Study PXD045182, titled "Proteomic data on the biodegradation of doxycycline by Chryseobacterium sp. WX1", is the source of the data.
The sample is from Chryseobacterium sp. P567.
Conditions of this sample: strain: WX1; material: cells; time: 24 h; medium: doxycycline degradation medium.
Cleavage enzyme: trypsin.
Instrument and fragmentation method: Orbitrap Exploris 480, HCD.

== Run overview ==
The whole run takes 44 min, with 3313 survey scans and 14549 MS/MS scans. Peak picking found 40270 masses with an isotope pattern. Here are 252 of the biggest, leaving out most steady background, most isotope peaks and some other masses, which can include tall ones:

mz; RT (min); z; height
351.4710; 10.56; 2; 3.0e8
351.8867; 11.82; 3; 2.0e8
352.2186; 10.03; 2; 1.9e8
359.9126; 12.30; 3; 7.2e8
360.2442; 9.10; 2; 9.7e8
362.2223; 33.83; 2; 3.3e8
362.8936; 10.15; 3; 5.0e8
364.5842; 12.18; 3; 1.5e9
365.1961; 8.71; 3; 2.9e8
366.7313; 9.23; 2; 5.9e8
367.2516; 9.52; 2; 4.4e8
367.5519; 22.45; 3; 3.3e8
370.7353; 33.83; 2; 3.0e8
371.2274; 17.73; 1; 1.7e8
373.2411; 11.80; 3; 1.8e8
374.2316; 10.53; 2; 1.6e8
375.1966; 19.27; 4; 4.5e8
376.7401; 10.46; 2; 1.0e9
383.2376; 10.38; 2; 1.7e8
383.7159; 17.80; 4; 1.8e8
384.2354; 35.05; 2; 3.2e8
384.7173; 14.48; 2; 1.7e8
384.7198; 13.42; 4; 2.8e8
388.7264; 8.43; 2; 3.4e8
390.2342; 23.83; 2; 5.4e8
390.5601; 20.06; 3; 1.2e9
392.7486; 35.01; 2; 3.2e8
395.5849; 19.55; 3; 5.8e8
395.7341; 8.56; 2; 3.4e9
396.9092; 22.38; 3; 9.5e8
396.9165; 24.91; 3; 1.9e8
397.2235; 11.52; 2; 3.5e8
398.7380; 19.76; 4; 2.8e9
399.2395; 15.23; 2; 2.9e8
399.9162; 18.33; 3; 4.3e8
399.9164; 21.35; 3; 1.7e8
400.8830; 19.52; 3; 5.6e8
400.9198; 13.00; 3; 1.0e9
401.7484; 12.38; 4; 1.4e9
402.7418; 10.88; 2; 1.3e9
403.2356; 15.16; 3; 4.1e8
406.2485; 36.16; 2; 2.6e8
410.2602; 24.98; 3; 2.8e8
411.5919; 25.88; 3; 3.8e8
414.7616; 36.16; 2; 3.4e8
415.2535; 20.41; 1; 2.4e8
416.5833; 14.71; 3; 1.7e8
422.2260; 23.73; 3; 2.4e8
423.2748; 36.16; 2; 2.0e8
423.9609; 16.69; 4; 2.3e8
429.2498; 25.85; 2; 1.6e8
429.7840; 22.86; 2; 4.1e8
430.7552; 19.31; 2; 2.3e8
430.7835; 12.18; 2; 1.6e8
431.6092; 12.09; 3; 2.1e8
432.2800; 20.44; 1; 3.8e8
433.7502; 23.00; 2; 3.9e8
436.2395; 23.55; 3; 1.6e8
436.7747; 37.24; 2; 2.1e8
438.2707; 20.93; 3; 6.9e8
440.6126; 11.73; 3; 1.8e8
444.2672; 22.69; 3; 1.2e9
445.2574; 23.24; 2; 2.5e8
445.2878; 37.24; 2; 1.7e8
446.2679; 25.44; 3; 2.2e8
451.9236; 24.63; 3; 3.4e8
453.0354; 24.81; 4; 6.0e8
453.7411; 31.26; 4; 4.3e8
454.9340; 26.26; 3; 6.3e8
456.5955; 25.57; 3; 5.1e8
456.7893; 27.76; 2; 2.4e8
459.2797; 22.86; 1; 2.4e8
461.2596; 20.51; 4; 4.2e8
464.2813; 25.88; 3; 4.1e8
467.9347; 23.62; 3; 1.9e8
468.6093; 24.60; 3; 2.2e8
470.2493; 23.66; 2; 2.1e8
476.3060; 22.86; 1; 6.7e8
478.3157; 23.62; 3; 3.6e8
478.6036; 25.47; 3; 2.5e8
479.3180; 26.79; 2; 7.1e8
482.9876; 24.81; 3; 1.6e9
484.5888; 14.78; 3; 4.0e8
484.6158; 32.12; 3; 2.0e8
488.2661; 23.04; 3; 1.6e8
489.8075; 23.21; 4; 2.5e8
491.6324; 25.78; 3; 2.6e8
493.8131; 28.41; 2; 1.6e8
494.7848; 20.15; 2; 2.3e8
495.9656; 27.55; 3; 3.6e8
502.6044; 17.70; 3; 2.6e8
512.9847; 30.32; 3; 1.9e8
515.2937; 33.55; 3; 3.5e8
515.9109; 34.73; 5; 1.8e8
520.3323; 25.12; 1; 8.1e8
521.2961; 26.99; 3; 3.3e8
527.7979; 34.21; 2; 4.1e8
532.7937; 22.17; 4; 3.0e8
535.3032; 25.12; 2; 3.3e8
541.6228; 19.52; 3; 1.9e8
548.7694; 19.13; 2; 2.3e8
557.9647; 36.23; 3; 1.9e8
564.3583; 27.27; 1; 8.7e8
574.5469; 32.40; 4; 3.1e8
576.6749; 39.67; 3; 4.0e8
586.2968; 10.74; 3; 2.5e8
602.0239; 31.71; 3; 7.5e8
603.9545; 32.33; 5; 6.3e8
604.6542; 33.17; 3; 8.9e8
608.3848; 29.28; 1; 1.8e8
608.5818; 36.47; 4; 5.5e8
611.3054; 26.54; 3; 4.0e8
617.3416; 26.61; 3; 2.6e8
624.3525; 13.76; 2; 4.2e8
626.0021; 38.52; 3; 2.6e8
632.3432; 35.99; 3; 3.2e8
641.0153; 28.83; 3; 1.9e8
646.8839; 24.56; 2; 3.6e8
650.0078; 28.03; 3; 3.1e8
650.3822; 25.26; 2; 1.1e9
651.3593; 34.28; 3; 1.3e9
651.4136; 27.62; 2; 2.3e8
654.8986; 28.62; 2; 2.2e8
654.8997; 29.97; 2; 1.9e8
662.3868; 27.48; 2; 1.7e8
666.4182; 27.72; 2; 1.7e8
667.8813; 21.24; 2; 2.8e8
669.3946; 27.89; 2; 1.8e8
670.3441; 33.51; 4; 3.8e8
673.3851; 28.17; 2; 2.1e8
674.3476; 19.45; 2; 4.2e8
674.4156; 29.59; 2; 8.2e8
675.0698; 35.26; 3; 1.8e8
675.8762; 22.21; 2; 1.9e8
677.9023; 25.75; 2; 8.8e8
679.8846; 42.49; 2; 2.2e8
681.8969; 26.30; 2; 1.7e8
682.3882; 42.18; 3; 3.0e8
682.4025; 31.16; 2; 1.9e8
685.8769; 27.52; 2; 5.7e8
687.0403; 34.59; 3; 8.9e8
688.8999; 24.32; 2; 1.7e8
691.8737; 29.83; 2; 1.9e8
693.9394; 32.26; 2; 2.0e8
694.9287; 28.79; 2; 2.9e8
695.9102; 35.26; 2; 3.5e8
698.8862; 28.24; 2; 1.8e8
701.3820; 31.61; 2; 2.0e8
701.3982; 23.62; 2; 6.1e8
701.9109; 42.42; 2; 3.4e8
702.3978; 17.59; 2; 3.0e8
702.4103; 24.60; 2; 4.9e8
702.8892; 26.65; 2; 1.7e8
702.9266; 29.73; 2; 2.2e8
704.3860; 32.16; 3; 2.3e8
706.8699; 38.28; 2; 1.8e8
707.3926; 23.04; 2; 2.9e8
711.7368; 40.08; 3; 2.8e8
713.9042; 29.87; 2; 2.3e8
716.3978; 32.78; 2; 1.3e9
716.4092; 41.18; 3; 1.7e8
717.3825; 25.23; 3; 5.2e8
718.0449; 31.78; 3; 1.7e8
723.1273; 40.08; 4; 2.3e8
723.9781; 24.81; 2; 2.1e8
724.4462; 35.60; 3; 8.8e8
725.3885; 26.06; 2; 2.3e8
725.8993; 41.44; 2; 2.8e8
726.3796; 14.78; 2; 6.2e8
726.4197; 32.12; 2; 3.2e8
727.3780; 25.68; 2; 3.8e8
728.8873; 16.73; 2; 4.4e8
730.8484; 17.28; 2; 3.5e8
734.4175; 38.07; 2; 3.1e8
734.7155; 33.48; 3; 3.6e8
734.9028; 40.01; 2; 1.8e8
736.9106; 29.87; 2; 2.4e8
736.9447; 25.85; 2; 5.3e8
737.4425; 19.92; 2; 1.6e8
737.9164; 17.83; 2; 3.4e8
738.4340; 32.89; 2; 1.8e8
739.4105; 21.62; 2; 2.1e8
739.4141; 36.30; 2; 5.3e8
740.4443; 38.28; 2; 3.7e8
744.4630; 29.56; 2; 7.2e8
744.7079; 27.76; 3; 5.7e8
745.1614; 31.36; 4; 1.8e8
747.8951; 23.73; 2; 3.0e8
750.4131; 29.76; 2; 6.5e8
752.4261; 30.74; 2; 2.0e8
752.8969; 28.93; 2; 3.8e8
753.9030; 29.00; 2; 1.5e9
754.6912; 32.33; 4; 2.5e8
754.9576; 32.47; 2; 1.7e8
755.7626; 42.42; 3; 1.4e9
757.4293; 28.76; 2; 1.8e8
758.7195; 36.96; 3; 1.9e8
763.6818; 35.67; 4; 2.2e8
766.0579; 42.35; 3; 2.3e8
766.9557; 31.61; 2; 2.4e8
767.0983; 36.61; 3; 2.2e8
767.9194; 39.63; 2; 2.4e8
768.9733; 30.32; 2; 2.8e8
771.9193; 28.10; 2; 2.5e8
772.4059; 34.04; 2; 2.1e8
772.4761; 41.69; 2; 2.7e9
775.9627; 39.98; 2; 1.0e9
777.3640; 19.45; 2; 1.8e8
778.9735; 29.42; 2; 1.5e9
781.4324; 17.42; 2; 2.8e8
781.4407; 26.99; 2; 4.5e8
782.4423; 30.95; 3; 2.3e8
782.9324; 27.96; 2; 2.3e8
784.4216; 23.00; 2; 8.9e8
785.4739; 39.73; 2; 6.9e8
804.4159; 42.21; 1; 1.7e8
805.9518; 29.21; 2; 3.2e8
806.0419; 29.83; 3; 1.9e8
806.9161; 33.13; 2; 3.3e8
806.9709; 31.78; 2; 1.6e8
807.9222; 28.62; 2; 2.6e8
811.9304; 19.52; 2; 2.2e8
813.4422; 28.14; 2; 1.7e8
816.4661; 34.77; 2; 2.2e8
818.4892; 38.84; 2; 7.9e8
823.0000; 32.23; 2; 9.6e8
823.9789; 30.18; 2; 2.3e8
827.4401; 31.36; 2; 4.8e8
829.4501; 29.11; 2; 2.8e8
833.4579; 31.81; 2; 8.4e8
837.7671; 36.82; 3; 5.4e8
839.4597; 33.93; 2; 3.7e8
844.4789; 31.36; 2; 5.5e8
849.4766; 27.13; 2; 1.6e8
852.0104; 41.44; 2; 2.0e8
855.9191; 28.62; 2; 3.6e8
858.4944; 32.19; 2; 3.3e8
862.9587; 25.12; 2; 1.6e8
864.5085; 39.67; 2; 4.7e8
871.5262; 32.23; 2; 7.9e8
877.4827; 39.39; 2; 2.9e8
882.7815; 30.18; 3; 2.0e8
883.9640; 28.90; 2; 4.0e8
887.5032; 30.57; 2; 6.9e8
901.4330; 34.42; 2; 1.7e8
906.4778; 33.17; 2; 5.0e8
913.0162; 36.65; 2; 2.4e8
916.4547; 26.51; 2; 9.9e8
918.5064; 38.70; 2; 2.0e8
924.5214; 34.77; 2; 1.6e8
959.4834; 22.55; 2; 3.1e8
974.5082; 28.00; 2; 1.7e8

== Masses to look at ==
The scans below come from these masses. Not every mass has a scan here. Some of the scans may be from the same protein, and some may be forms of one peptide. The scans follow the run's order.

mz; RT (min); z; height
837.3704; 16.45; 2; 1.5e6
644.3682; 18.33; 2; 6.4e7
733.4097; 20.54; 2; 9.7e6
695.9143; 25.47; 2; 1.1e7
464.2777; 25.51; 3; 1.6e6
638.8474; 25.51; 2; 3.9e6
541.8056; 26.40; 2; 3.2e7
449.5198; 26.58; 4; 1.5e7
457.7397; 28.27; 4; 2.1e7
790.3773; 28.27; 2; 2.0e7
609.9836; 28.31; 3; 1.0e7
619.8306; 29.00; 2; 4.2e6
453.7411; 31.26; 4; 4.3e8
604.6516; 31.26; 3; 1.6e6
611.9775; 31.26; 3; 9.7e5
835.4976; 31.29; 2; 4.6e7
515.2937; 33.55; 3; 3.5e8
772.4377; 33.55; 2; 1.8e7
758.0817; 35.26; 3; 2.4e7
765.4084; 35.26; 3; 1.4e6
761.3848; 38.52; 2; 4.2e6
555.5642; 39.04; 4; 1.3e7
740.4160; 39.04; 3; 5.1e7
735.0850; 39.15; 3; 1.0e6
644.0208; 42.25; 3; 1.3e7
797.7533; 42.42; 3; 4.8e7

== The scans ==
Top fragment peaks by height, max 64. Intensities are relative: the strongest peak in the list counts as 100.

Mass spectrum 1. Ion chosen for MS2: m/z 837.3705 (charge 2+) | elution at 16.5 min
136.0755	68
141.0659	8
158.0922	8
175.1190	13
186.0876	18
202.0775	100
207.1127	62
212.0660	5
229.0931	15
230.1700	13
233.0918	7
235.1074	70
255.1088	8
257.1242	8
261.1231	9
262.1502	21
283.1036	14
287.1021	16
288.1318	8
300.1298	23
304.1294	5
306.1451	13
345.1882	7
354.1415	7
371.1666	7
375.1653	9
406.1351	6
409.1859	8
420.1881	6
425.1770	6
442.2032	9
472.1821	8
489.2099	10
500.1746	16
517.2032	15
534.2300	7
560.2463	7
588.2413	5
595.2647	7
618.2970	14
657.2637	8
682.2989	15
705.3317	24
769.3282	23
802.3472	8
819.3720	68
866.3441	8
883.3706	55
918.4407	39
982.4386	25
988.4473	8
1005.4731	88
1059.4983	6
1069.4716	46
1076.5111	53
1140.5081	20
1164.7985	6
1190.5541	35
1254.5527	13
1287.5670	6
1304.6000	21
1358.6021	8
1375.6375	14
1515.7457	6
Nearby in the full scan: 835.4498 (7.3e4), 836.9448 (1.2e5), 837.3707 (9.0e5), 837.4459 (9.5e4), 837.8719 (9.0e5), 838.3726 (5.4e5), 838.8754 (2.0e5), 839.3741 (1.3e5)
Peak annotations: 136.0755 (Imm-Y) | 158.0922 (y1-NH3) | 175.1190 (y1) | 186.0876 (int AN) | 207.1127 (a2) | 229.0931 (int NN) | 235.1074 (b2) | 257.1242 (int AAN) | 262.1502 (y2) | 288.1318 (b3-H2O) | 300.1298 (int ANN) | 306.1451 (b3) | 345.1882 (y3-CH4SO) | 371.1666 (int AANN) | 409.1859 (y3) | 420.1881 (b4) | 517.2032 (b5-NH3) | 534.2300 (b5) | 588.2413 (b6-NH3) | 595.2647 (y4) | 618.2970 (y5-CH4SO) | 682.2989 (y5) | 705.3317 (y6-CH4SO) | 769.3282 (y6) | 819.3720 (y7-CH4SO) | 866.3441 (y7-NH3) | 883.3706 (y7) | 918.4407 (y8-CH4SO) | 982.4386 (y8) | 1005.4731 (y9-CH4SO) | 1069.4716 (y9) | 1076.5111 (y10-CH4SO) | 1140.5081 (y10) | 1190.5541 (y11-CH4SO) | 1254.5527 (y11) | 1304.6000 (y12-CH4SO) | 1375.6375 (y13-CH4SO)
First choice: YAANNASVNSSWM[+15.9949]SR - 0.95

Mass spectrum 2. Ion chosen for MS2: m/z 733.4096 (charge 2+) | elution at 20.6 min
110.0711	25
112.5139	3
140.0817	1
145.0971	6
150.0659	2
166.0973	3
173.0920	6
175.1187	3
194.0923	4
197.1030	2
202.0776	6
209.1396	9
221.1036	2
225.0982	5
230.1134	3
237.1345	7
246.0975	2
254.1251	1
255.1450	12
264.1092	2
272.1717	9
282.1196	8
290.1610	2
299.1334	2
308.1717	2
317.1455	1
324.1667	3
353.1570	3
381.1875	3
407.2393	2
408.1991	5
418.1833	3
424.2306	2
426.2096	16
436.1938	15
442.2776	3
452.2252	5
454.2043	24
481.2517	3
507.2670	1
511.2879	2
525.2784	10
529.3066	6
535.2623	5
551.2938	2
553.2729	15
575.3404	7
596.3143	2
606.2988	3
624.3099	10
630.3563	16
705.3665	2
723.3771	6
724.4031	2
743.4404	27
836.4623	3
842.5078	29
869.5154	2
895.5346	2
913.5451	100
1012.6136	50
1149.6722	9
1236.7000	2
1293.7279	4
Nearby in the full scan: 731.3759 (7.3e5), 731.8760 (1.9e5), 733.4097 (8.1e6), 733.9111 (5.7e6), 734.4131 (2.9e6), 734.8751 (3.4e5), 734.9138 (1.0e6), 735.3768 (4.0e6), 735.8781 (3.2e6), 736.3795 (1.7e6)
Peak annotations: 110.0711 (Imm-H) | 145.0971 (a2) | 173.0920 (b2) | 175.1187 (y1) | 197.1030 (int SH-CO) | 209.1396 (int HV-CO) | 225.0982 (int SH) | 230.1134 (b3) | 237.1345 (int HV) | 255.1450 (y2-NH3) | 264.1092 (int GSH-H2O) | 272.1717 (y2) | 282.1196 (int GSH) | 299.1334 (b4-H2O) | 308.1717 (int HVA) | 317.1455 (b4) | 324.1667 (int SHV) | 353.1570 (int AGSH) | 381.1875 (int GSHV) | 407.2393 (int HVAV) | 426.2096 (a5) | 436.1938 (b5-H2O) | 442.2776 (y4) | 454.2043 (b5) | 525.2784 (a6) | 529.3066 (y5) | 535.2623 (b6-H2O) | 553.2729 (b6) | 575.3404 (y11^2+) | 596.3143 (a7) | 606.2988 (b7-H2O) | 624.3099 (b7) | 630.3563 (y6) | 705.3665 (b8-H2O) | 723.3771 (b8) | 724.4031 (precursor-H2O^2+) | 743.4404 (y7) | 836.4623 (b9) | 842.5078 (y8) | 895.5346 (y9-H2O) | 913.5451 (y9) | 1012.6136 (y10) | 1149.6722 (y11) | 1236.7000 (y12) | 1293.7279 (y13)
First choice: TAGSHVAVITSGIPR - 0.99

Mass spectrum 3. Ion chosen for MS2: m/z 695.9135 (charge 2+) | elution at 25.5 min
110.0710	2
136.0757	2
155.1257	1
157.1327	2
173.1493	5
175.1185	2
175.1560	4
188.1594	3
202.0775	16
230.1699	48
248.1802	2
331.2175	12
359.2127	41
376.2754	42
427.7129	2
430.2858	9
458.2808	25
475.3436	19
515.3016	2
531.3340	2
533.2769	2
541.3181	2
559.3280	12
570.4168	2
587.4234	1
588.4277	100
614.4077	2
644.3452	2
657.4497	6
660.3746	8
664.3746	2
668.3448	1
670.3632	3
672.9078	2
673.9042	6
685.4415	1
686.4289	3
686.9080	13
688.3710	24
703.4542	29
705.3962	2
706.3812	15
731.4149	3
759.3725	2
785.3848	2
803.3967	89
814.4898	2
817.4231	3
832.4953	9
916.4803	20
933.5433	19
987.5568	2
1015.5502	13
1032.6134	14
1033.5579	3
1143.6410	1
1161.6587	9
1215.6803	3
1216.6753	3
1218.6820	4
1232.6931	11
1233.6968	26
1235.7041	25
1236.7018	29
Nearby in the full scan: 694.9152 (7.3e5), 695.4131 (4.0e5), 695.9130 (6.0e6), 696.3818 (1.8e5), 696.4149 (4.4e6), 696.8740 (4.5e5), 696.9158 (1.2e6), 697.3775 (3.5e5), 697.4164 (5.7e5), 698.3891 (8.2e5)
Peak annotations: 230.1699 (tag ion) | 331.2175 (a1) | 359.2127 (b1) | 376.2754 (y1) | 430.2858 (a2) | 458.2808 (b2) | 475.3436 (y2) | 531.3340 (a3) | 541.3181 (b3-H2O) | 559.3280 (b3) | 570.4168 (y3-H2O) | 588.4277 (y3) | 660.3746 (a4) | 670.3632 (b4-H2O) | 685.4415 (y4-H2O) | 686.4289 (y4-NH3) | 686.9080 (precursor-H2O^2+) | 688.3710 (b4) | 703.4542 (y4) | 785.3848 (b5-H2O) | 803.3967 (b5) | 814.4898 (y5-H2O) | 832.4953 (y5) | 916.4803 (b6) | 933.5433 (y6) | 987.5568 (a7) | 1015.5502 (b7) | 1032.6134 (y7)
First choice: [+229.1629]-EVTEN[+0.9840]LVK[+229.1629] - 0.99

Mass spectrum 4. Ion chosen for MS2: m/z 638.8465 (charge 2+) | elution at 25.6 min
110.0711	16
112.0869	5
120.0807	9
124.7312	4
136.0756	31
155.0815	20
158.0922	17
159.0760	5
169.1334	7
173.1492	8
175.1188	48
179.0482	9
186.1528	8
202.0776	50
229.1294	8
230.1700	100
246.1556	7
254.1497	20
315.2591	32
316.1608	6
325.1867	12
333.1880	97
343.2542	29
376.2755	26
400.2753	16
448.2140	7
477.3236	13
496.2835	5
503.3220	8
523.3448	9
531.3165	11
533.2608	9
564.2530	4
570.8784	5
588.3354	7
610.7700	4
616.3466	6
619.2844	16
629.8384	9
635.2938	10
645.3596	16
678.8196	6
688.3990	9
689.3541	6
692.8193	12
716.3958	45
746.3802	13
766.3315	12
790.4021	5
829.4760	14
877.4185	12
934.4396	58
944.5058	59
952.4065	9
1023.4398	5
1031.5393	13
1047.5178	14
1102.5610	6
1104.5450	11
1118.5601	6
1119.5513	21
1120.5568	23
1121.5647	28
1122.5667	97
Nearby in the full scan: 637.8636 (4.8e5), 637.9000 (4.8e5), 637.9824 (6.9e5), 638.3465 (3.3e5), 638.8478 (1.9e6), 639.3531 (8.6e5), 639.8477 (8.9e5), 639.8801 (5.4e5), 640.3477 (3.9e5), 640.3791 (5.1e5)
Peak annotations: 112.0869 (Imm-R-NH3) | 158.0922 (y1-NH3) | 159.0760 (int SA) | 175.1188 (y1) | 229.1294 (y2-NH3) | 230.1700 (tag ion) | 246.1556 (y2) | 315.2591 (a1) | 316.1608 (y3-NH3) | 333.1880 (y3) | 343.2542 (b1) | 400.2753 (b2) | 448.2140 (y4) | 503.3220 (a3) | 531.3165 (b3) | 588.3354 (b4) | 629.8384 (precursor-H2O^2+) | 645.3596 (b5) | 688.3990 (a6) | 689.3541 (y7) | 716.3958 (b6) | 746.3802 (y8) | 829.4760 (b7) | 877.4185 (y9) | 934.4396 (y10) | 944.5058 (b8) | 1031.5393 (b9)
First choice: [+229.1629]-IGMGGALDSAR - 0.99

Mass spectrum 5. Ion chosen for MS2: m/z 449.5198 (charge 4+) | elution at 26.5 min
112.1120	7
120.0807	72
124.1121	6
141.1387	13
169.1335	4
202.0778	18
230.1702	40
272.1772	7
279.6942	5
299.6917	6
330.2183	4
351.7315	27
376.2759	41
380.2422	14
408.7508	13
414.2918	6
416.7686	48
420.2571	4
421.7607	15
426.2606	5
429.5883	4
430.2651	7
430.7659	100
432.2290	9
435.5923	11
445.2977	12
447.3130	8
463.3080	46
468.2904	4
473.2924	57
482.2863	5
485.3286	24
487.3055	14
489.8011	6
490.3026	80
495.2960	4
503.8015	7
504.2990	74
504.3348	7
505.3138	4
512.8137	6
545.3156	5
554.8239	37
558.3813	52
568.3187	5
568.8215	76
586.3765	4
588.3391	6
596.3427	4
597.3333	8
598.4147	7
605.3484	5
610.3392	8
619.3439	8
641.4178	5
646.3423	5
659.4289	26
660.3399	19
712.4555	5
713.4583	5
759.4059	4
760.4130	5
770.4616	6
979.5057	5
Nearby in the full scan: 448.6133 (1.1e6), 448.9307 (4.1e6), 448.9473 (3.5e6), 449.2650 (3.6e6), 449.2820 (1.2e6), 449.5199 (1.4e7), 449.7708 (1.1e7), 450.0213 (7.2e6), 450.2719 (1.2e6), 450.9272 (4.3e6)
Peak annotations: 120.0807 (Imm-F) | 230.1702 (tag ion) | 279.6942 (y3^2+) | 330.2183 (y4^2+) | 351.7315 (b2^2+) | 376.2759 (y1) | 380.2422 (b3^2+) | 421.7607 (b4-H2O^2+) | 430.7659 (b4^2+) | 445.2977 (y2) | 495.2960 (b5-H2O^2+) | 504.2990 (b5^2+) | 558.3813 (y3) | 568.8215 (b6^2+) | 610.3392 (b7-H2O^2+) | 619.3439 (b7^2+) | 641.4178 (y4-H2O) | 659.4289 (y4) | 770.4616 (y5-H2O)
First choice: [+229.1629]-K[+229.1629]DGTFETLS[-18.0106]K[+229.1629] - 0.20; alternatively [+229.1629]-K[+229.1629]DGTFET[-18.0106]LSK[+229.1629] - 0.15
Positional isomers that this scan does not fully resolve.

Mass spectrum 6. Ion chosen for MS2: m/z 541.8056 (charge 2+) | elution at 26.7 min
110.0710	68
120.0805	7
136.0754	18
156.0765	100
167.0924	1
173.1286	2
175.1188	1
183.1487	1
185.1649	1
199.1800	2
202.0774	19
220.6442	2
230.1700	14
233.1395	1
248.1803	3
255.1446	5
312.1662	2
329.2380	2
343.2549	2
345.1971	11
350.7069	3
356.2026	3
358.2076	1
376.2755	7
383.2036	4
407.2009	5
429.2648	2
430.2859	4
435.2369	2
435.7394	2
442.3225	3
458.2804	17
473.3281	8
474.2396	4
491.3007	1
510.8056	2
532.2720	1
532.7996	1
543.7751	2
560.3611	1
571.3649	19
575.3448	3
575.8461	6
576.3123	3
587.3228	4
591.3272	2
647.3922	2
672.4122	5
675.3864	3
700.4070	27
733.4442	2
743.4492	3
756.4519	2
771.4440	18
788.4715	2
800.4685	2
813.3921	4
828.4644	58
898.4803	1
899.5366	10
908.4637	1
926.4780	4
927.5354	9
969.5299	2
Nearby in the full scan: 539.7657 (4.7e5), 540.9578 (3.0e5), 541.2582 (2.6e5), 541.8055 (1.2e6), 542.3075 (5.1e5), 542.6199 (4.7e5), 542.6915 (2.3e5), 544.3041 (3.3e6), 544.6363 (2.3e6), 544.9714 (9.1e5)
Peak annotations: 110.0710 (Imm-H) | 156.0765 (y1) | 230.1700 (tag ion) | 255.1446 (y2) | 312.1662 (y3) | 345.1971 (b1) | 383.2036 (y4) | 430.2859 (a2) | 458.2804 (b2) | 532.7996 (precursor-H2O^2+) | 571.3649 (b3) | 672.4122 (a4) | 700.4070 (b4) | 743.4492 (a5) | 771.4440 (b5) | 800.4685 (a6) | 828.4644 (b6) | 899.5366 (a7) | 927.5354 (b7)
First choice: [+229.1629]-DLLEAGVH - 0.99

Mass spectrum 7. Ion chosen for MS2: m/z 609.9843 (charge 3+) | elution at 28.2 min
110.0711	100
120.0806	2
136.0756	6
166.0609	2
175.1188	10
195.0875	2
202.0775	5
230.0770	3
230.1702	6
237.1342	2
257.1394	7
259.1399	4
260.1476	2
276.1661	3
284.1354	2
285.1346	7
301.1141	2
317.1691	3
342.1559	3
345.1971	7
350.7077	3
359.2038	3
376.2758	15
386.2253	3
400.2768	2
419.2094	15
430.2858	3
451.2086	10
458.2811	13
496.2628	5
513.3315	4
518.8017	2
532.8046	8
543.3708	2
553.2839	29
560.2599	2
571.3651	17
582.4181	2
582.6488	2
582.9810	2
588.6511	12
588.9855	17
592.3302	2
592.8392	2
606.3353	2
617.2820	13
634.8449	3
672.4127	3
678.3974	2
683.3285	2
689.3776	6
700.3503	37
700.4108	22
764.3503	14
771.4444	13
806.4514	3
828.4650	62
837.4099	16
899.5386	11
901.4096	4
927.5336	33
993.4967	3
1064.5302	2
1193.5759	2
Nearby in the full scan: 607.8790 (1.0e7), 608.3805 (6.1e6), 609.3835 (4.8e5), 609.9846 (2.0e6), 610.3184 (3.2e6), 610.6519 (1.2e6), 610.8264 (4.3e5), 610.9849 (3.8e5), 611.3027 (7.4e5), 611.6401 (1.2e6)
Relative to scan 6, this peptide measures about 745.33 Da heavier. Shared peaks include that scan's b1, b2, b3, b4, b5, b6 and b7. Moved by the same mass: that scan's y1 to 901.4096 (y7 here).
Peak annotations: 110.0711 (Imm-H) | 120.0806 (Imm-F) | 175.1188 (y1) | 195.0875 (int GH) | 230.1702 (tag ion) | 237.1342 (int VH) | 257.1394 (int HF-CO) | 259.1399 (y2-NH3) | 276.1661 (y2) | 285.1346 (int HF) | 342.1559 (int HFG) | 345.1971 (b1) | 359.2038 (y3-CH4SO) | 419.2094 (y7-CH4SO^2+) | 430.2858 (a2) | 451.2086 (y7^2+) | 458.2811 (b2) | 496.2628 (y4-CH4SO) | 532.8046 (b8^2+) | 543.3708 (a3) | 553.2839 (y5-CH4SO) | 560.2599 (y4) | 571.3651 (b3) | 588.6511 (precursor-CH4SO^3+) | 588.9855 (precursor-CH4SO^3+ 13C) | 606.3353 (b9^2+) | 617.2820 (y5) | 634.8449 (b10^2+) | 672.4127 (a4) | 700.3503 (y6-CH4SO) | 700.4108 (b4) | 764.3503 (y6) | 771.4444 (b5) | 828.4650 (b6) | 837.4099 (y7-CH4SO) | 899.5386 (a7) | 901.4096 (y7) | 927.5336 (b7) | 993.4967 (y9-CH4SO) | 1193.5759 (y11-CH4SO)
First choice: [+229.1629]-DLLEAGVHFGHM[+15.9949]TR - 0.99

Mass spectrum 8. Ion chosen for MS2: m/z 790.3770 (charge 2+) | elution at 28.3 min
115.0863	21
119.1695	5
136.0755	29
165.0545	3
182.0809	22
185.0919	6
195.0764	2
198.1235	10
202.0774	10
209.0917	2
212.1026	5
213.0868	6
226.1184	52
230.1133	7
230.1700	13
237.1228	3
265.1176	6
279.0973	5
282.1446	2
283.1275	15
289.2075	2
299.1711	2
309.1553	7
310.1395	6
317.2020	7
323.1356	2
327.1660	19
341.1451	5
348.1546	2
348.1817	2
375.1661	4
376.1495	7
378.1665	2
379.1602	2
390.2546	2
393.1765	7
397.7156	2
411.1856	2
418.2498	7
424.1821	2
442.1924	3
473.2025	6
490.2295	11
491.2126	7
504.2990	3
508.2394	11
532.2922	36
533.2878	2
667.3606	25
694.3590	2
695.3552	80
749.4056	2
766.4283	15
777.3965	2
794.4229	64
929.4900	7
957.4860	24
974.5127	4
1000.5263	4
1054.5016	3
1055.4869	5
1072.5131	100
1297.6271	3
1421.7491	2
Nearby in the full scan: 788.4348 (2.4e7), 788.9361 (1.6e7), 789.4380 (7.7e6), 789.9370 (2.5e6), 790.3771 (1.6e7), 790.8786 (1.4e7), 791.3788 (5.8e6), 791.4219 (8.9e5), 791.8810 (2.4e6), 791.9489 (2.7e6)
Peak annotations: 136.0755 (Imm-Y) | 182.0809 (y1) | 185.0919 (int DP-CO) | 198.1235 (int PQ-CO) | 212.1026 (int QT-H2O) | 213.0868 (int DP) | 226.1184 (int PQ) | 230.1133 (int QT) | 230.1700 (tag ion) | 265.1176 (y2-H2O) | 279.0973 (int YD) | 283.1275 (y2) | 289.2075 (a1) | 309.1553 (int PQT-H2O) | 317.2020 (b1) | 327.1660 (int PQT) | 341.1451 (int DPQ) | 376.1495 (int YDP) | 378.1665 (int VYD) | 379.1602 (int TNY) | 390.2546 (a2) | 393.1765 (y3-H2O) | 411.1856 (y3) | 418.2498 (b2) | 442.1924 (int DPQT) | 490.2295 (y4-H2O) | 491.2126 (y4-NH3) | 504.2990 (a3) | 508.2394 (y4) | 532.2922 (b3) | 667.3606 (a4) | 695.3552 (b4) | 766.4283 (a5) | 777.3965 (b5-NH3) | 794.4229 (b5) | 929.4900 (a6) | 957.4860 (b6) | 1054.5016 (b7-H2O) | 1055.4869 (b7-NH3) | 1072.5131 (b7) | 1297.6271 (b9)
First choice: [+229.1629]-STNYVYDPQTY - 0.99

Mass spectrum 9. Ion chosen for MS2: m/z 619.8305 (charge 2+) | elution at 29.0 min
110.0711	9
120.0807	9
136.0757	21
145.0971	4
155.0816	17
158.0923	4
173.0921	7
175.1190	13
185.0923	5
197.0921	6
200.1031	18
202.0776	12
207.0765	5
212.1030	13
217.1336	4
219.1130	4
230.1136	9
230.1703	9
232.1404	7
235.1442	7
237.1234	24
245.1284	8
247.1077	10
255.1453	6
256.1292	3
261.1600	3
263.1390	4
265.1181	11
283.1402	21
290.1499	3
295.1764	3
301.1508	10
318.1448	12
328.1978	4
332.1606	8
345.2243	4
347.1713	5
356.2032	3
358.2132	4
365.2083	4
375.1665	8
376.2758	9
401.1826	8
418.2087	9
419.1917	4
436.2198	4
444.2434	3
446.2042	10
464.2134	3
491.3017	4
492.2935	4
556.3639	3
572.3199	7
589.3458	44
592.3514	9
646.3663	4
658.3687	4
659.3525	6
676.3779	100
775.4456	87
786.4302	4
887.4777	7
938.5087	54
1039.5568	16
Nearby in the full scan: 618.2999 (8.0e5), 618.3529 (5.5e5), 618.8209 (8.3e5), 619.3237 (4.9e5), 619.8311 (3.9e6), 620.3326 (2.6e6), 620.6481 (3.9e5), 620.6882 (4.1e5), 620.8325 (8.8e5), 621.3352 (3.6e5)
Peak annotations: 120.0807 (Imm-F) | 136.0757 (Imm-Y) | 145.0971 (int AT-CO) | 155.0816 (int AT-H2O) | 158.0923 (y1-NH3) | 173.0921 (int AT) | 175.1190 (y1) | 185.0923 (int SP) | 200.1031 (b3) | 212.1030 (int GAT-H2O) | 217.1336 (int PF-CO) | 230.1136 (int GAT) | 232.1404 (y2) | 235.1442 (int YV-CO) | 237.1234 (int TY-CO) | 245.1284 (int PF) | 247.1077 (int TY-H2O) | 261.1600 (int FL) | 263.1390 (int YV) | 265.1181 (int TY) | 283.1402 (b4-H2O) | 301.1508 (b4) | 328.1978 (y3-NH3) | 332.1606 (int SPF) | 345.2243 (y3) | 358.2132 (int PFL) | 436.2198 (a5) | 446.2042 (b5-H2O) | 464.2134 (b5) | 492.2935 (y4) | 572.3199 (y5-NH3) | 589.3458 (y5) | 658.3687 (y6-H2O) | 659.3525 (y6-NH3) | 676.3779 (y6) | 775.4456 (y7) | 938.5087 (y8) | 1039.5568 (y9)
First choice: AGATYVSPFLGR - 0.99

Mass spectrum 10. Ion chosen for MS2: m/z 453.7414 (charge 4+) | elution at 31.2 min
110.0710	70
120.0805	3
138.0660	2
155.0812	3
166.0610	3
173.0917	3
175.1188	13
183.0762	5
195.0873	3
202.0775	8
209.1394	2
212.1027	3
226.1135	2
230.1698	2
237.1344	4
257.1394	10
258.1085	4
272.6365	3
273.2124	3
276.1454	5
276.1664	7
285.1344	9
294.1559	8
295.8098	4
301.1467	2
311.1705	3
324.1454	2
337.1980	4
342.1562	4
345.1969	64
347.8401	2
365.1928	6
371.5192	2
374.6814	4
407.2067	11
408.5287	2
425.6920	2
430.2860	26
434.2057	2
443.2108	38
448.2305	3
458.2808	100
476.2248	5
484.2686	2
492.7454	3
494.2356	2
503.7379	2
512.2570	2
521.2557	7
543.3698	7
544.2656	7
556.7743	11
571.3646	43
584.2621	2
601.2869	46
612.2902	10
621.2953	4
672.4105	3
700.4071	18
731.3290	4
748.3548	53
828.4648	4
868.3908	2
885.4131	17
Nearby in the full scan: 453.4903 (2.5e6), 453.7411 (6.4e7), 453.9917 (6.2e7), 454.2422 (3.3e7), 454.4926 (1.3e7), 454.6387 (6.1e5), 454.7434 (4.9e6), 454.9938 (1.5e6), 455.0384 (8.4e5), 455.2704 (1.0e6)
Against scan 7, the neutral mass is about 15.99 Da lighter. Shared peaks include scan 7's b1, b2, b3, b4, b6, y1 and y2. Shifted by that mass, divided by the ion's charge: scan 7's y4 to 544.2656, y5 to 601.2869, y6 to 748.3548, y7 to 885.4131, y7^2+ to 443.2108.
Peak annotations: 110.0710 (Imm-H) | 120.0805 (Imm-F) | 175.1188 (y1) | 195.0873 (int GH) | 209.1394 (int VH-CO) | 230.1698 (tag ion) | 237.1344 (int VH) | 257.1394 (int HF-CO) | 258.1085 (int EAG) | 272.6365 (y4^2+) | 276.1664 (y2) | 285.1344 (int HF) | 294.1559 (int GVH) | 295.8098 (y7^3+) | 301.1467 (y5^2+) | 342.1562 (int HFG) | 345.1969 (b1) | 347.8401 (y9^3+) | 365.1928 (int AGVH) | 371.5192 (y10^3+) | 374.6814 (y6^2+) | 407.2067 (y3) | 430.2860 (a2) | 434.2057 (y7-H2O^2+) | 443.2108 (y7^2+) | 458.2808 (b2) | 492.7454 (y8^2+) | 521.2557 (y9^2+) | 543.3698 (a3) | 544.2656 (y4) | 556.7743 (y10^2+) | 571.3646 (b3) | 584.2621 (y5-NH3) | 601.2869 (y5) | 612.2902 (y11-H2O^2+) | 621.2953 (y11^2+) | 672.4105 (a4) | 700.4071 (b4) | 731.3290 (y6-NH3) | 748.3548 (y6) | 828.4648 (b6) | 868.3908 (y7-NH3) | 885.4131 (y7)
First choice: [+229.1629]-DLLEAGVHFGHMTR - 0.99

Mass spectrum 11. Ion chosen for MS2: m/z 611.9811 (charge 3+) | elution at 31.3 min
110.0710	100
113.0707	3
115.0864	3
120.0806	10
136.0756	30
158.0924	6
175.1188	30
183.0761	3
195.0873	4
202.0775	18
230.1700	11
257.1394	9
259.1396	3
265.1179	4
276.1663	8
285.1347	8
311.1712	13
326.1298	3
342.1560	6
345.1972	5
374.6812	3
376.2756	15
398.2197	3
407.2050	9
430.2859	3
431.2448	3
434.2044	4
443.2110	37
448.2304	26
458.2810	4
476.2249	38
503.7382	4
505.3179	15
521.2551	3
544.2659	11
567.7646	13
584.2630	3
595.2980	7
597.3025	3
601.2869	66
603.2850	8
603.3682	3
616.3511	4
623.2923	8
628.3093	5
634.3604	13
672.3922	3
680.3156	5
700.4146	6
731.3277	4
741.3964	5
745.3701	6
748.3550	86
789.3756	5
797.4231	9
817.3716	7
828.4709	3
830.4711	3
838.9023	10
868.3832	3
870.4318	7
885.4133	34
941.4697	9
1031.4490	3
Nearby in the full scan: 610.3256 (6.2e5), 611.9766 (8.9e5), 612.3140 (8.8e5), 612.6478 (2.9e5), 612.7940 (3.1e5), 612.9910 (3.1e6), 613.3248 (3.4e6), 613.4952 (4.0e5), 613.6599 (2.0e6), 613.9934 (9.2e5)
Peak annotations: -
First choice: unknown

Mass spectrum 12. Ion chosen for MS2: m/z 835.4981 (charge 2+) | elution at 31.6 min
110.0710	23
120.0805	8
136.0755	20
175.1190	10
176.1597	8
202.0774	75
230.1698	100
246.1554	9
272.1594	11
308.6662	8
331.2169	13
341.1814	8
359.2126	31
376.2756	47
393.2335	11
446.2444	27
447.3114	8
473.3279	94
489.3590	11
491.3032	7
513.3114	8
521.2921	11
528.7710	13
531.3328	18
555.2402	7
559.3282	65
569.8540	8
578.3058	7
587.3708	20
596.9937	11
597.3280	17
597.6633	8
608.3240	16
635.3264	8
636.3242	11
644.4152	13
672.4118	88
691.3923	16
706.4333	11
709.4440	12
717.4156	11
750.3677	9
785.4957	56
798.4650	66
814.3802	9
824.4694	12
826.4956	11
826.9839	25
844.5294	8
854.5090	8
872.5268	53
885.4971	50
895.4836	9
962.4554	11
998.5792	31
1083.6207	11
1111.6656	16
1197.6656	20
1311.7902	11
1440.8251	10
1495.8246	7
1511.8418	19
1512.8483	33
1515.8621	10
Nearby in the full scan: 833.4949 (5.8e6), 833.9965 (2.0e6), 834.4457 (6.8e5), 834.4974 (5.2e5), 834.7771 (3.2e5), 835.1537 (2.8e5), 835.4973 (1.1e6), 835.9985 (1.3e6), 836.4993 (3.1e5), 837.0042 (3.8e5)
Peak annotations: 230.1698 (tag ion) | 331.2169 (a1) | 359.2126 (b1) | 376.2756 (y1) | 446.2444 (b2) | 473.3279 (y2) | 531.3328 (a3) | 559.3282 (b3) | 587.3708 (y3) | 644.4152 (a4) | 672.4118 (b4) | 785.4957 (b5) | 798.4650 (y5) | 826.4956 (precursor-H2O^2+) | 826.9839 (precursor-NH3^2+) | 844.5294 (a6) | 854.5090 (b6-H2O) | 872.5268 (b6) | 885.4971 (y6) | 998.5792 (y7) | 1083.6207 (b8) | 1111.6656 (y8) | 1197.6656 (b9) | 1311.7902 (y10)
First choice: [+229.1629]-ESLILSPNNPK[+229.1629] - 0.99

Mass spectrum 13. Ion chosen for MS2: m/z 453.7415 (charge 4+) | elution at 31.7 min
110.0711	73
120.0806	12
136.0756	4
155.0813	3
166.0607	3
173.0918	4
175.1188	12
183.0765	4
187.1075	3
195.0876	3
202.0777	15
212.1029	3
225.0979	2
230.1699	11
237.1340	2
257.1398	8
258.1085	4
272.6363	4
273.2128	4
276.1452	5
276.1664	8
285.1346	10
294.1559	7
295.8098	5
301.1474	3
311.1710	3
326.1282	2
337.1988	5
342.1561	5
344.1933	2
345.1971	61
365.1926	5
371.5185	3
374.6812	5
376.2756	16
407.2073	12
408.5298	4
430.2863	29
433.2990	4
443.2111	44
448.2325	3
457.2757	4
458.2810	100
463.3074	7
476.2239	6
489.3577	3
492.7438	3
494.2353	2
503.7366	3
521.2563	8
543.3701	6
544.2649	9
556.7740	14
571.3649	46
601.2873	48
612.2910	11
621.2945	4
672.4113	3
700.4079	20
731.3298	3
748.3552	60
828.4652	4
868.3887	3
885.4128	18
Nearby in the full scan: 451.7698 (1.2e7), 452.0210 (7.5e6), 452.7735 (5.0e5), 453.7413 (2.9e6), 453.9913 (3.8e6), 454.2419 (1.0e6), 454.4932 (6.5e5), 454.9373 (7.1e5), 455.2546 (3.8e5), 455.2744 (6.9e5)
The same precursor as scan 10. Shared peaks include scan 10's y7, y7^2+, y7^3+, y8^2+, y9^2+, y10^2+, y10^3+ and y11^2+.
Peak annotations: 110.0711 (Imm-H) | 120.0806 (Imm-F) | 175.1188 (y1) | 195.0876 (int GH) | 230.1699 (tag ion) | 237.1340 (int VH) | 257.1398 (int HF-CO) | 258.1085 (int EAG) | 272.6363 (y4^2+) | 276.1664 (y2) | 285.1346 (int HF) | 294.1559 (int GVH) | 295.8098 (y7^3+) | 301.1474 (y5^2+) | 326.1282 (int GHM) | 342.1561 (int HFG) | 345.1971 (b1) | 365.1926 (int AGVH) | 371.5185 (y10^3+) | 374.6812 (y6^2+) | 407.2073 (y3) | 430.2863 (a2) | 443.2111 (y7^2+) | 458.2810 (b2) | 492.7438 (y8^2+) | 521.2563 (y9^2+) | 543.3701 (a3) | 544.2649 (y4) | 556.7740 (y10^2+) | 571.3649 (b3) | 601.2873 (y5) | 612.2910 (y11-H2O^2+) | 621.2945 (y11^2+) | 672.4113 (a4) | 700.4079 (b4) | 731.3298 (y6-NH3) | 748.3552 (y6) | 828.4652 (b6) | 868.3887 (y7-NH3) | 885.4128 (y7)
First choice: [+229.1629]-DLLEAGVHFGHMTR - 0.99

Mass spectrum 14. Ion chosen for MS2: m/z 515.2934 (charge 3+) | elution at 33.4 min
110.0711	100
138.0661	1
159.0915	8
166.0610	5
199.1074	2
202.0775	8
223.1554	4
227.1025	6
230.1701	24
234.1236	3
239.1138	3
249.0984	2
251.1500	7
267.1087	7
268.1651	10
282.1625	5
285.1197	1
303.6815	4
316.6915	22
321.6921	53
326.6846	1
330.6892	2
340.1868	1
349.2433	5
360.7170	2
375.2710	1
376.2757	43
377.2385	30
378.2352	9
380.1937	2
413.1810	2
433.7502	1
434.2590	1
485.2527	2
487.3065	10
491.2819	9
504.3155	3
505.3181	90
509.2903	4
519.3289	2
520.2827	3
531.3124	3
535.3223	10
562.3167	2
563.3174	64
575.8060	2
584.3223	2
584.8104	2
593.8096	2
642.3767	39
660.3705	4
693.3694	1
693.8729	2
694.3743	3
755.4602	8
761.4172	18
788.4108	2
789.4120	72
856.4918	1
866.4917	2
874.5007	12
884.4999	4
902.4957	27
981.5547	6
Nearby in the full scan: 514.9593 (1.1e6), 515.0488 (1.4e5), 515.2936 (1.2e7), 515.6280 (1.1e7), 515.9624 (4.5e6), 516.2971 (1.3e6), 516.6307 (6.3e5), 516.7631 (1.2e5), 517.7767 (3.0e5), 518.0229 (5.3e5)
Peak annotations: 110.0711 (Imm-H) | 159.0915 (Imm-W) | 199.1074 (int PE-CO) | 223.1554 (int LH-CO) | 227.1025 (int PE) | 230.1701 (tag ion) | 239.1138 (int HE-CO) | 249.0984 (int HE-H2O) | 251.1500 (int LH) | 267.1087 (int HE) | 321.6921 (y3^2+) | 340.1868 (int PEL) | 349.2433 (a1) | 376.2757 (y1) | 377.2385 (b1) | 378.2352 (y4^2+) | 380.1937 (int ELH) | 413.1810 (int WPE) | 433.7502 (y5-H2O^2+) | 487.3065 (y2-H2O) | 491.2819 (y6^2+) | 505.3181 (y2) | 509.2903 (precursor-H2O^3+) | 520.2827 (b6^2+) | 535.3223 (a2) | 563.3174 (b2) | 584.3223 (y7^2+) | 642.3767 (y3) | 660.3705 (b3) | 755.4602 (y4) | 761.4172 (a4) | 789.4120 (b4) | 866.4917 (y5-H2O) | 874.5007 (a5) | 884.4999 (y5) | 902.4957 (b5) | 981.5547 (y6)
First choice: [+229.1629]-FWPELHEK[+229.1629] - 0.99

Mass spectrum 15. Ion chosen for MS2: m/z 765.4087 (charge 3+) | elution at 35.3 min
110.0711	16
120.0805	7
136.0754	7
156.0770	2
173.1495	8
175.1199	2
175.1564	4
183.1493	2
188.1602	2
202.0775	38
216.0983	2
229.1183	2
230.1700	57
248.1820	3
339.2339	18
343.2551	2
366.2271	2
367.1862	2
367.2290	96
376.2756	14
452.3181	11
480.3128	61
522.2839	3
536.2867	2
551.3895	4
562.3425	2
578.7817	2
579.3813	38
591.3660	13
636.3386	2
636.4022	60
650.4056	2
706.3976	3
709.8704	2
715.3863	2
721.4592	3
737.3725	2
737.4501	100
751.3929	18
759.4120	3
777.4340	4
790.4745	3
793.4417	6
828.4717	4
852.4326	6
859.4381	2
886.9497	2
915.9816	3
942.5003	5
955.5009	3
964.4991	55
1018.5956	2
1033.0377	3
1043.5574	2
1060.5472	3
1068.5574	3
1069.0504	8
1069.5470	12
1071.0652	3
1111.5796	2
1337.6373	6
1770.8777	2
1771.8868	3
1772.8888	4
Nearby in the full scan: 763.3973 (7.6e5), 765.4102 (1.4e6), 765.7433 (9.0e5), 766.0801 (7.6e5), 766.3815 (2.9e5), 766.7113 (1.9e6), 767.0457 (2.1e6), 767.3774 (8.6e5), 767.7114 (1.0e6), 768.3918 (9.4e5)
Peak annotations: -
First choice: unassigned

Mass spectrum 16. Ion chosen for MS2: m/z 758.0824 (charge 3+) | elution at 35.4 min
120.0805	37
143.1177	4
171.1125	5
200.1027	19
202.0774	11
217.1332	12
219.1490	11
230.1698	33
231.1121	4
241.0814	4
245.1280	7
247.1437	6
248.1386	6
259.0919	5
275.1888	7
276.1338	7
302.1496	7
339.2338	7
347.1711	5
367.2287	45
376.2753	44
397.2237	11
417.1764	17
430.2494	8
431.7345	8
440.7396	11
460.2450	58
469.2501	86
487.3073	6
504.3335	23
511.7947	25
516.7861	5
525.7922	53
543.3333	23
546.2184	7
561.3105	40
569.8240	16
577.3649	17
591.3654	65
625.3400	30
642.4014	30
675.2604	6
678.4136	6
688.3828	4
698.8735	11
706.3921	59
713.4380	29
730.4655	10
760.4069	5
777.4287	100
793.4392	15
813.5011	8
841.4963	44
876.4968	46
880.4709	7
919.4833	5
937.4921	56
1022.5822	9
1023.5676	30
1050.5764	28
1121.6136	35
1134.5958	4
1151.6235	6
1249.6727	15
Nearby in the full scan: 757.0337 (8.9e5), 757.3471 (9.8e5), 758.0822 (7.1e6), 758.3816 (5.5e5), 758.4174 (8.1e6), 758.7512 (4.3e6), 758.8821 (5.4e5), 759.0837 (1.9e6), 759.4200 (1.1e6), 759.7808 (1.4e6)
Peak annotations: 120.0805 (Imm-F) | 143.1177 (int GL-CO) | 171.1125 (int GL) | 200.1027 (int AQ) | 219.1490 (int FV-CO) | 230.1698 (tag ion) | 247.1437 (int FV) | 248.1386 (int QF-CO) | 276.1338 (int QF) | 339.2338 (a1) | 347.1711 (int AQF) | 367.2287 (b1) | 376.2753 (y1) | 397.2237 (b5^2+) | 431.7345 (b6-H2O^2+) | 440.7396 (b6^2+) | 460.2450 (b7-H2O^2+) | 469.2501 (b7^2+) | 487.3073 (y2-NH3) | 504.3335 (y2) | 516.7861 (b8-H2O^2+) | 525.7922 (b8^2+) | 561.3105 (b9^2+) | 577.3649 (b3) | 591.3654 (y3) | 625.3400 (b10^2+) | 678.4136 (b4) | 688.3828 (y4-H2O) | 698.8735 (b11^2+) | 706.3921 (y4) | 760.4069 (y5-NH3) | 777.4287 (y5) | 793.4392 (b5) | 876.4968 (y6) | 880.4709 (b6) | 919.4833 (b7-H2O) | 937.4921 (b7) | 1022.5822 (a8) | 1023.5676 (y7) | 1050.5764 (b8) | 1121.6136 (b9) | 1134.5958 (y8-NH3) | 1151.6235 (y8) | 1249.6727 (b10)
First choice: [+229.1629]-HPLTDSGLAQFVADSQK[+229.1629] - 0.99

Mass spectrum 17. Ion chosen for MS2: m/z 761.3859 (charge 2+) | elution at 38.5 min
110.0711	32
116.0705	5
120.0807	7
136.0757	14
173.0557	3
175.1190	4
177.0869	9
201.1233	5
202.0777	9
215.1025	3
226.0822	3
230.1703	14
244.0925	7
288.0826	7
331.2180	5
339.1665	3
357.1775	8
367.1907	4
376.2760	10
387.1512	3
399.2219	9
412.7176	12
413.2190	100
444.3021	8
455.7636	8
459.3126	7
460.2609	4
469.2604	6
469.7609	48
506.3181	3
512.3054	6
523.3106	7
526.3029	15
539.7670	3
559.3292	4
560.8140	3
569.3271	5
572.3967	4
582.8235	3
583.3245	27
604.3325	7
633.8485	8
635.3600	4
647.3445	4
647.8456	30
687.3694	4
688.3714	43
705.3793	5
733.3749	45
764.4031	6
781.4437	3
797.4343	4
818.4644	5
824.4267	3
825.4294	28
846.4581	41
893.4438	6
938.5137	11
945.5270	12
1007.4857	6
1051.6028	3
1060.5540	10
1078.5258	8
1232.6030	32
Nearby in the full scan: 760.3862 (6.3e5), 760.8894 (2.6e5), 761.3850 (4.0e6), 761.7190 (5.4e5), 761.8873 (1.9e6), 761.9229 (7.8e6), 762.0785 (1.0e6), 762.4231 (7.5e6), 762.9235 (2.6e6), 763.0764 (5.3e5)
Peak annotations: 177.0869 (y2) | 230.1703 (tag ion) | 288.0826 (int DGD) | 331.2180 (b1) | 387.1512 (int VDGD) | 444.3021 (b2) | 604.3325 (b3) | 705.3793 (a4) | 733.3749 (b4) | 818.4644 (a5) | 846.4581 (b5) | 945.5270 (b6) | 1060.5540 (b7) | 1232.6030 (b9)
First choice: [+229.1629]-TIC[+57.0215]ELVDGDISA - 0.99

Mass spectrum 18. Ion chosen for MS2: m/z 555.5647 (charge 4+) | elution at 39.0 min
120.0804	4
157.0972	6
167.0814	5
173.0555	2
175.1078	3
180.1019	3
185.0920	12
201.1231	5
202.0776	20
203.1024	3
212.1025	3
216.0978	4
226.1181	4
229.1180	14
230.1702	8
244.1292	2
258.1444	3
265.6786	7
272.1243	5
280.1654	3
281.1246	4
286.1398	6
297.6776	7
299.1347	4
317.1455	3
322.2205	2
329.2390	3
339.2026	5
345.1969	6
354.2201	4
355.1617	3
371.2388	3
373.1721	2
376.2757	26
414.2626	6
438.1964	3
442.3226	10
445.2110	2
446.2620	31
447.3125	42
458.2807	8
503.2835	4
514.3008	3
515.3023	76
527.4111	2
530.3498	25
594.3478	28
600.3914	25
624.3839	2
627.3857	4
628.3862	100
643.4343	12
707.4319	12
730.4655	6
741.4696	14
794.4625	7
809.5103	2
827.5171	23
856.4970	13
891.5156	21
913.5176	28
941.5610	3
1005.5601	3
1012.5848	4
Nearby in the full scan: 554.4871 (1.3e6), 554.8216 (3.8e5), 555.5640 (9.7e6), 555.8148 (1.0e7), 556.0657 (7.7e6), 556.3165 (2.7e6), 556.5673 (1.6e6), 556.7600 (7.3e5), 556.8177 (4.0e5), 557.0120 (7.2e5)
Peak annotations: 157.0972 (int GV) | 167.0814 (int PS-H2O) | 173.0555 (int DG) | 175.1078 (int TT-CO) | 185.0920 (int PS) | 201.1231 (int VT) | 203.1024 (int TT) | 212.1025 (int NP) | 216.0978 (int TN) | 229.1180 (int LD) | 230.1702 (tag ion) | 258.1444 (int GVT) | 265.6786 (y3-CH4SO^2+) | 272.1243 (int DGV) | 281.1246 (int NPS-H2O) | 286.1398 (int LDG) | 297.6776 (y3^2+) | 299.1347 (int NPS) | 317.1455 (int TTN) | 322.2205 (y4-CH4SO^2+) | 345.1969 (b1) | 354.2201 (y4^2+) | 373.1721 (int DGVT) | 376.2757 (y1) | 414.2626 (y6-CH4SO^2+) | 445.2110 (int PSLM[+15.9949]) | 446.2620 (y6^2+) | 447.3125 (y2) | 458.2807 (b2) | 503.2835 (y7^2+) | 515.3023 (b3) | 530.3498 (y3-CH4SO) | 594.3478 (y3) | 600.3914 (a4) | 628.3862 (b4) | 643.4343 (y4-CH4SO) | 707.4319 (y4) | 730.4655 (y5-CH4SO) | 741.4696 (b5) | 794.4625 (y5) | 827.5171 (y6-CH4SO) | 856.4970 (b6) | 891.5156 (y6) | 913.5176 (b7) | 941.5610 (y7-CH4SO) | 1005.5601 (y7) | 1012.5848 (b8)
First choice: [+229.1629]-DLGILDGVTTNPSLM[+15.9949]AK[+229.1629] - 0.99

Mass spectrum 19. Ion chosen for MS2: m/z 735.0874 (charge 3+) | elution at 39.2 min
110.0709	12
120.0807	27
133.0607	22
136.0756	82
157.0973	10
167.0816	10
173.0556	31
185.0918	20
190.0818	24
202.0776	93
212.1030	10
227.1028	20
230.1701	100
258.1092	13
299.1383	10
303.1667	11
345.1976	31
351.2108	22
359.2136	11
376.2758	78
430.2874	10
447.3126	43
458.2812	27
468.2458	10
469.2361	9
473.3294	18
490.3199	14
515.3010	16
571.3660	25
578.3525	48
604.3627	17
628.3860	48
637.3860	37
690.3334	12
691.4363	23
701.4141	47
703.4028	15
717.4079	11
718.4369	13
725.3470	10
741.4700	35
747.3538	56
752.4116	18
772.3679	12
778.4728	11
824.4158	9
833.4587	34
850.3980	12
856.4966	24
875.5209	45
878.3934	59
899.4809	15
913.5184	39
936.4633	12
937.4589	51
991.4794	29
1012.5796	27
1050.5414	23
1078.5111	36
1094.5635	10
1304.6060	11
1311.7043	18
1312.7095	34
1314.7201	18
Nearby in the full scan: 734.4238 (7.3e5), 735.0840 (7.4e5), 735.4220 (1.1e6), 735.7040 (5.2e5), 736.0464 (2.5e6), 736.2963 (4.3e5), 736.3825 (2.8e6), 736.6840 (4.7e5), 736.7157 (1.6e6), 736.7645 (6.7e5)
Compared with scan 18, this peptide measures about 15.99 Da lighter. Recurring here: that scan's b3, b4, b5, b6, b7, b8, y1 and y2. Shifted by that mass: scan 18's y3 to 578.3525, y4 to 691.4363, y5 to 778.4728, y6 to 875.5209.
Peak annotations: 230.1701 (tag ion) | 345.1976 (b1) | 376.2758 (y1) | 430.2874 (a2) | 447.3126 (y2) | 458.2812 (b2) | 515.3010 (b3) | 578.3525 (y3) | 628.3860 (b4) | 691.4363 (y4) | 741.4700 (b5) | 778.4728 (y5) | 856.4966 (b6) | 875.5209 (y6) | 913.5184 (b7) | 1012.5796 (b8) | 1311.7043 (b11-NH3)
First choice: [+229.1629]-DLGILDGVTTNPSLMAK[+229.1629] - 0.99

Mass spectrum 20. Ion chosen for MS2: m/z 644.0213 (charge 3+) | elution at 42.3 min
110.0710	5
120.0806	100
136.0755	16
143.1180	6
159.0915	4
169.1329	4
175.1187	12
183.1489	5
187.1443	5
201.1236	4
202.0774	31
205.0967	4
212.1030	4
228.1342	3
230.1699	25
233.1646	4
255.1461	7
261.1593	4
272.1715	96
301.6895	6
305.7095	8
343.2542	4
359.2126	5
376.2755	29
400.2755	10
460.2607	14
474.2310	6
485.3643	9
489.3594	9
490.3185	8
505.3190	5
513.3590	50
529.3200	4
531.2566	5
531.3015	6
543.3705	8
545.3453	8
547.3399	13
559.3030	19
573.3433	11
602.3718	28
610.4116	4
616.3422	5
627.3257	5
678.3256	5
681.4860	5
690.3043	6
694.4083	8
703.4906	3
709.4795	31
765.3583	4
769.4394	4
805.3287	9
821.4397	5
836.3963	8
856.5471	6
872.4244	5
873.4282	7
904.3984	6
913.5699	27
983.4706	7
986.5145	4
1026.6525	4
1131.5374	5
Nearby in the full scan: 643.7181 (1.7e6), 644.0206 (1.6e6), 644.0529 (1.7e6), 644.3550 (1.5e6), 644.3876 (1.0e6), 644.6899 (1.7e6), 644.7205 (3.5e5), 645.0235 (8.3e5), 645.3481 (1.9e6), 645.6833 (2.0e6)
Peak annotations: 120.0806 (Imm-F) | 175.1187 (y1) | 205.0967 (int FG) | 230.1699 (tag ion) | 255.1461 (y2-NH3) | 272.1715 (y2) | 343.2542 (b1) | 400.2755 (b2) | 474.2310 (y4) | 485.3643 (a3) | 513.3590 (b3) | 610.4116 (b4) | 681.4860 (a5) | 690.3043 (y6) | 709.4795 (b5) | 805.3287 (y7) | 856.5471 (b6) | 904.3984 (y8) | 913.5699 (b7) | 1026.6525 (b8)
First choice: [+229.1629]-LGIPVFGIVDTN[+0.9840]SDPR - 0.95

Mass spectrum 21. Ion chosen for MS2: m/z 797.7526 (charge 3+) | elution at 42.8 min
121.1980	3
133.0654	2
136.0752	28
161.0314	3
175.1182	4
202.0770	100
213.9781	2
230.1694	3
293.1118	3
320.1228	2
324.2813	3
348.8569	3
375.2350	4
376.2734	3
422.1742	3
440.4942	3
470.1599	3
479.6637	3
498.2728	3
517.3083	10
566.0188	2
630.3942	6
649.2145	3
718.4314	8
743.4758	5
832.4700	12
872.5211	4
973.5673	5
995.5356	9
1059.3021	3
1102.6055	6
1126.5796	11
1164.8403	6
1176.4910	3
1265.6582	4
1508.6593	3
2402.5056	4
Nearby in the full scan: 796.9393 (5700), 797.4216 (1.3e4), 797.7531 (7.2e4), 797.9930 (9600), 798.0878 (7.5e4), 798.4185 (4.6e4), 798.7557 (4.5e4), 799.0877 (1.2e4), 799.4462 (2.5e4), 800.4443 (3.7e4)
Peak annotations: 136.0752 (Imm-Y) | 175.1182 (y1) | 230.1694 (tag ion) | 293.1118 (int YE) | 375.2350 (y3) | 517.3083 (y5) | 630.3942 (y6) | 718.4314 (b4) | 743.4758 (y7) | 832.4700 (b5) | 872.5211 (y8) | 973.5673 (y9) | 995.5356 (b6) | 1102.6055 (y10) | 1126.5796 (b7) | 1265.6582 (y11)
First choice: [+229.1629]-LIFDNYMYETEILAASIR - 0.99

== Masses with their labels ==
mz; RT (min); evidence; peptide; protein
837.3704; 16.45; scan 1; YAANNASVNSSWM[+15.9949]SR; Succinate dehydrogenase cytochrome b subunit (A0A411DI09)
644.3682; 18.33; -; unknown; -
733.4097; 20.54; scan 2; TAGSHVAVITSGIPR; Malate dehydrogenase (A0A411DJG6)
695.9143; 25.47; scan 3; [+229.1629]-EVTEN[+0.9840]LVK[+229.1629]; Malate dehydrogenase (A0A411DJG6)
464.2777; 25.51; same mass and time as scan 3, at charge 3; [+229.1629]-EVTEN[+0.9840]LVK[+229.1629]; Malate dehydrogenase (A0A411DJG6)
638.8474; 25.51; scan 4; [+229.1629]-IGMGGALDSAR; Malate dehydrogenase (A0A411DJG6)
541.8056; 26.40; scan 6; [+229.1629]-DLLEAGVH; rpsB
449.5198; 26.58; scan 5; [+229.1629]-K[+229.1629]DGTFETLS[-18.0106]K[+229.1629] (only a guess); rpsB, if the peptide is right
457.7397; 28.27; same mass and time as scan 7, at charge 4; [+229.1629]-DLLEAGVHFGHM[+15.9949]TR; rpsB
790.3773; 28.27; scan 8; [+229.1629]-STNYVYDPQTY; DUF4595 domain-containing protein (A0A411DR71)
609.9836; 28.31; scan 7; [+229.1629]-DLLEAGVHFGHM[+15.9949]TR; rpsB
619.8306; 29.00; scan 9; AGATYVSPFLGR; fsa
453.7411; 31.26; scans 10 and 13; [+229.1629]-DLLEAGVHFGHMTR; rpsB
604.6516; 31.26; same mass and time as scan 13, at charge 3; [+229.1629]-DLLEAGVHFGHMTR; rpsB
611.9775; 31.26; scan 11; unknown; -
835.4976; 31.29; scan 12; [+229.1629]-ESLILSPNNPK[+229.1629]; DUF4595 domain-containing protein (A0A411DR71)
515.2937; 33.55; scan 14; [+229.1629]-FWPELHEK[+229.1629]; Succinate dehydrogenase cytochrome b subunit (A0A411DI09)
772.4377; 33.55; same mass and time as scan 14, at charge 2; [+229.1629]-FWPELHEK[+229.1629]; Succinate dehydrogenase cytochrome b subunit (A0A411DI09)
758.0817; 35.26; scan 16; [+229.1629]-HPLTDSGLAQFVADSQK[+229.1629]; fsa
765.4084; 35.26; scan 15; unknown; -
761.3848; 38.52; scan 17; [+229.1629]-TIC[+57.0215]ELVDGDISA; fsa
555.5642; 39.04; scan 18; [+229.1629]-DLGILDGVTTNPSLM[+15.9949]AK[+229.1629]; fsa
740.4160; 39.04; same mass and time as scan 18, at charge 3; [+229.1629]-DLGILDGVTTNPSLM[+15.9949]AK[+229.1629]; fsa
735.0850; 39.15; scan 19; [+229.1629]-DLGILDGVTTNPSLMAK[+229.1629]; fsa
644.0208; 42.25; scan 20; [+229.1629]-LGIPVFGIVDTN[+0.9840]SDPR; rpsB
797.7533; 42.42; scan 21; [+229.1629]-LIFDNYMYETEILAASIR; fsa

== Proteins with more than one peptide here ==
- Scans 1 and 14: 2 peptides of Succinate dehydrogenase cytochrome b subunit (EU348_02080, A0A411DI09, Chryseobacterium indologenes). These scans cover residues 90-104 and 144-151 of its 220 residues.
- Scans 2, 3 and 4: 3 peptides of Malate dehydrogenase (EU348_04575, A0A411DJG6, Chryseobacterium indologenes). These scans cover residues 68-82, 101-108 and 141-151 of its 308 residues.
- Scans 6, 7, 10, 13 and 20: 3 peptides of Small ribosomal subunit protein uS2 (rpsB, A0A411DHX8, Chryseobacterium indologenes). These scans cover residues 8-21 and 179-194 of its 253 residues. Scan 5 may belong here too.
- Scans 8 and 12: 2 peptides of DUF4595 domain-containing protein (EU348_17445, A0A411DR71, Chryseobacterium indologenes). These scans cover residues 258-268 and 286-296 of its 310 residues.
- Scans 9, 16, 17, 18, 19 and 21: 5 peptides of Probable transaldolase (fsa, A0A411DQB0, Chryseobacterium indologenes). These scans cover residues 18-34, 49-60, 125-136, 153-170 and 199-215 of its 217 residues.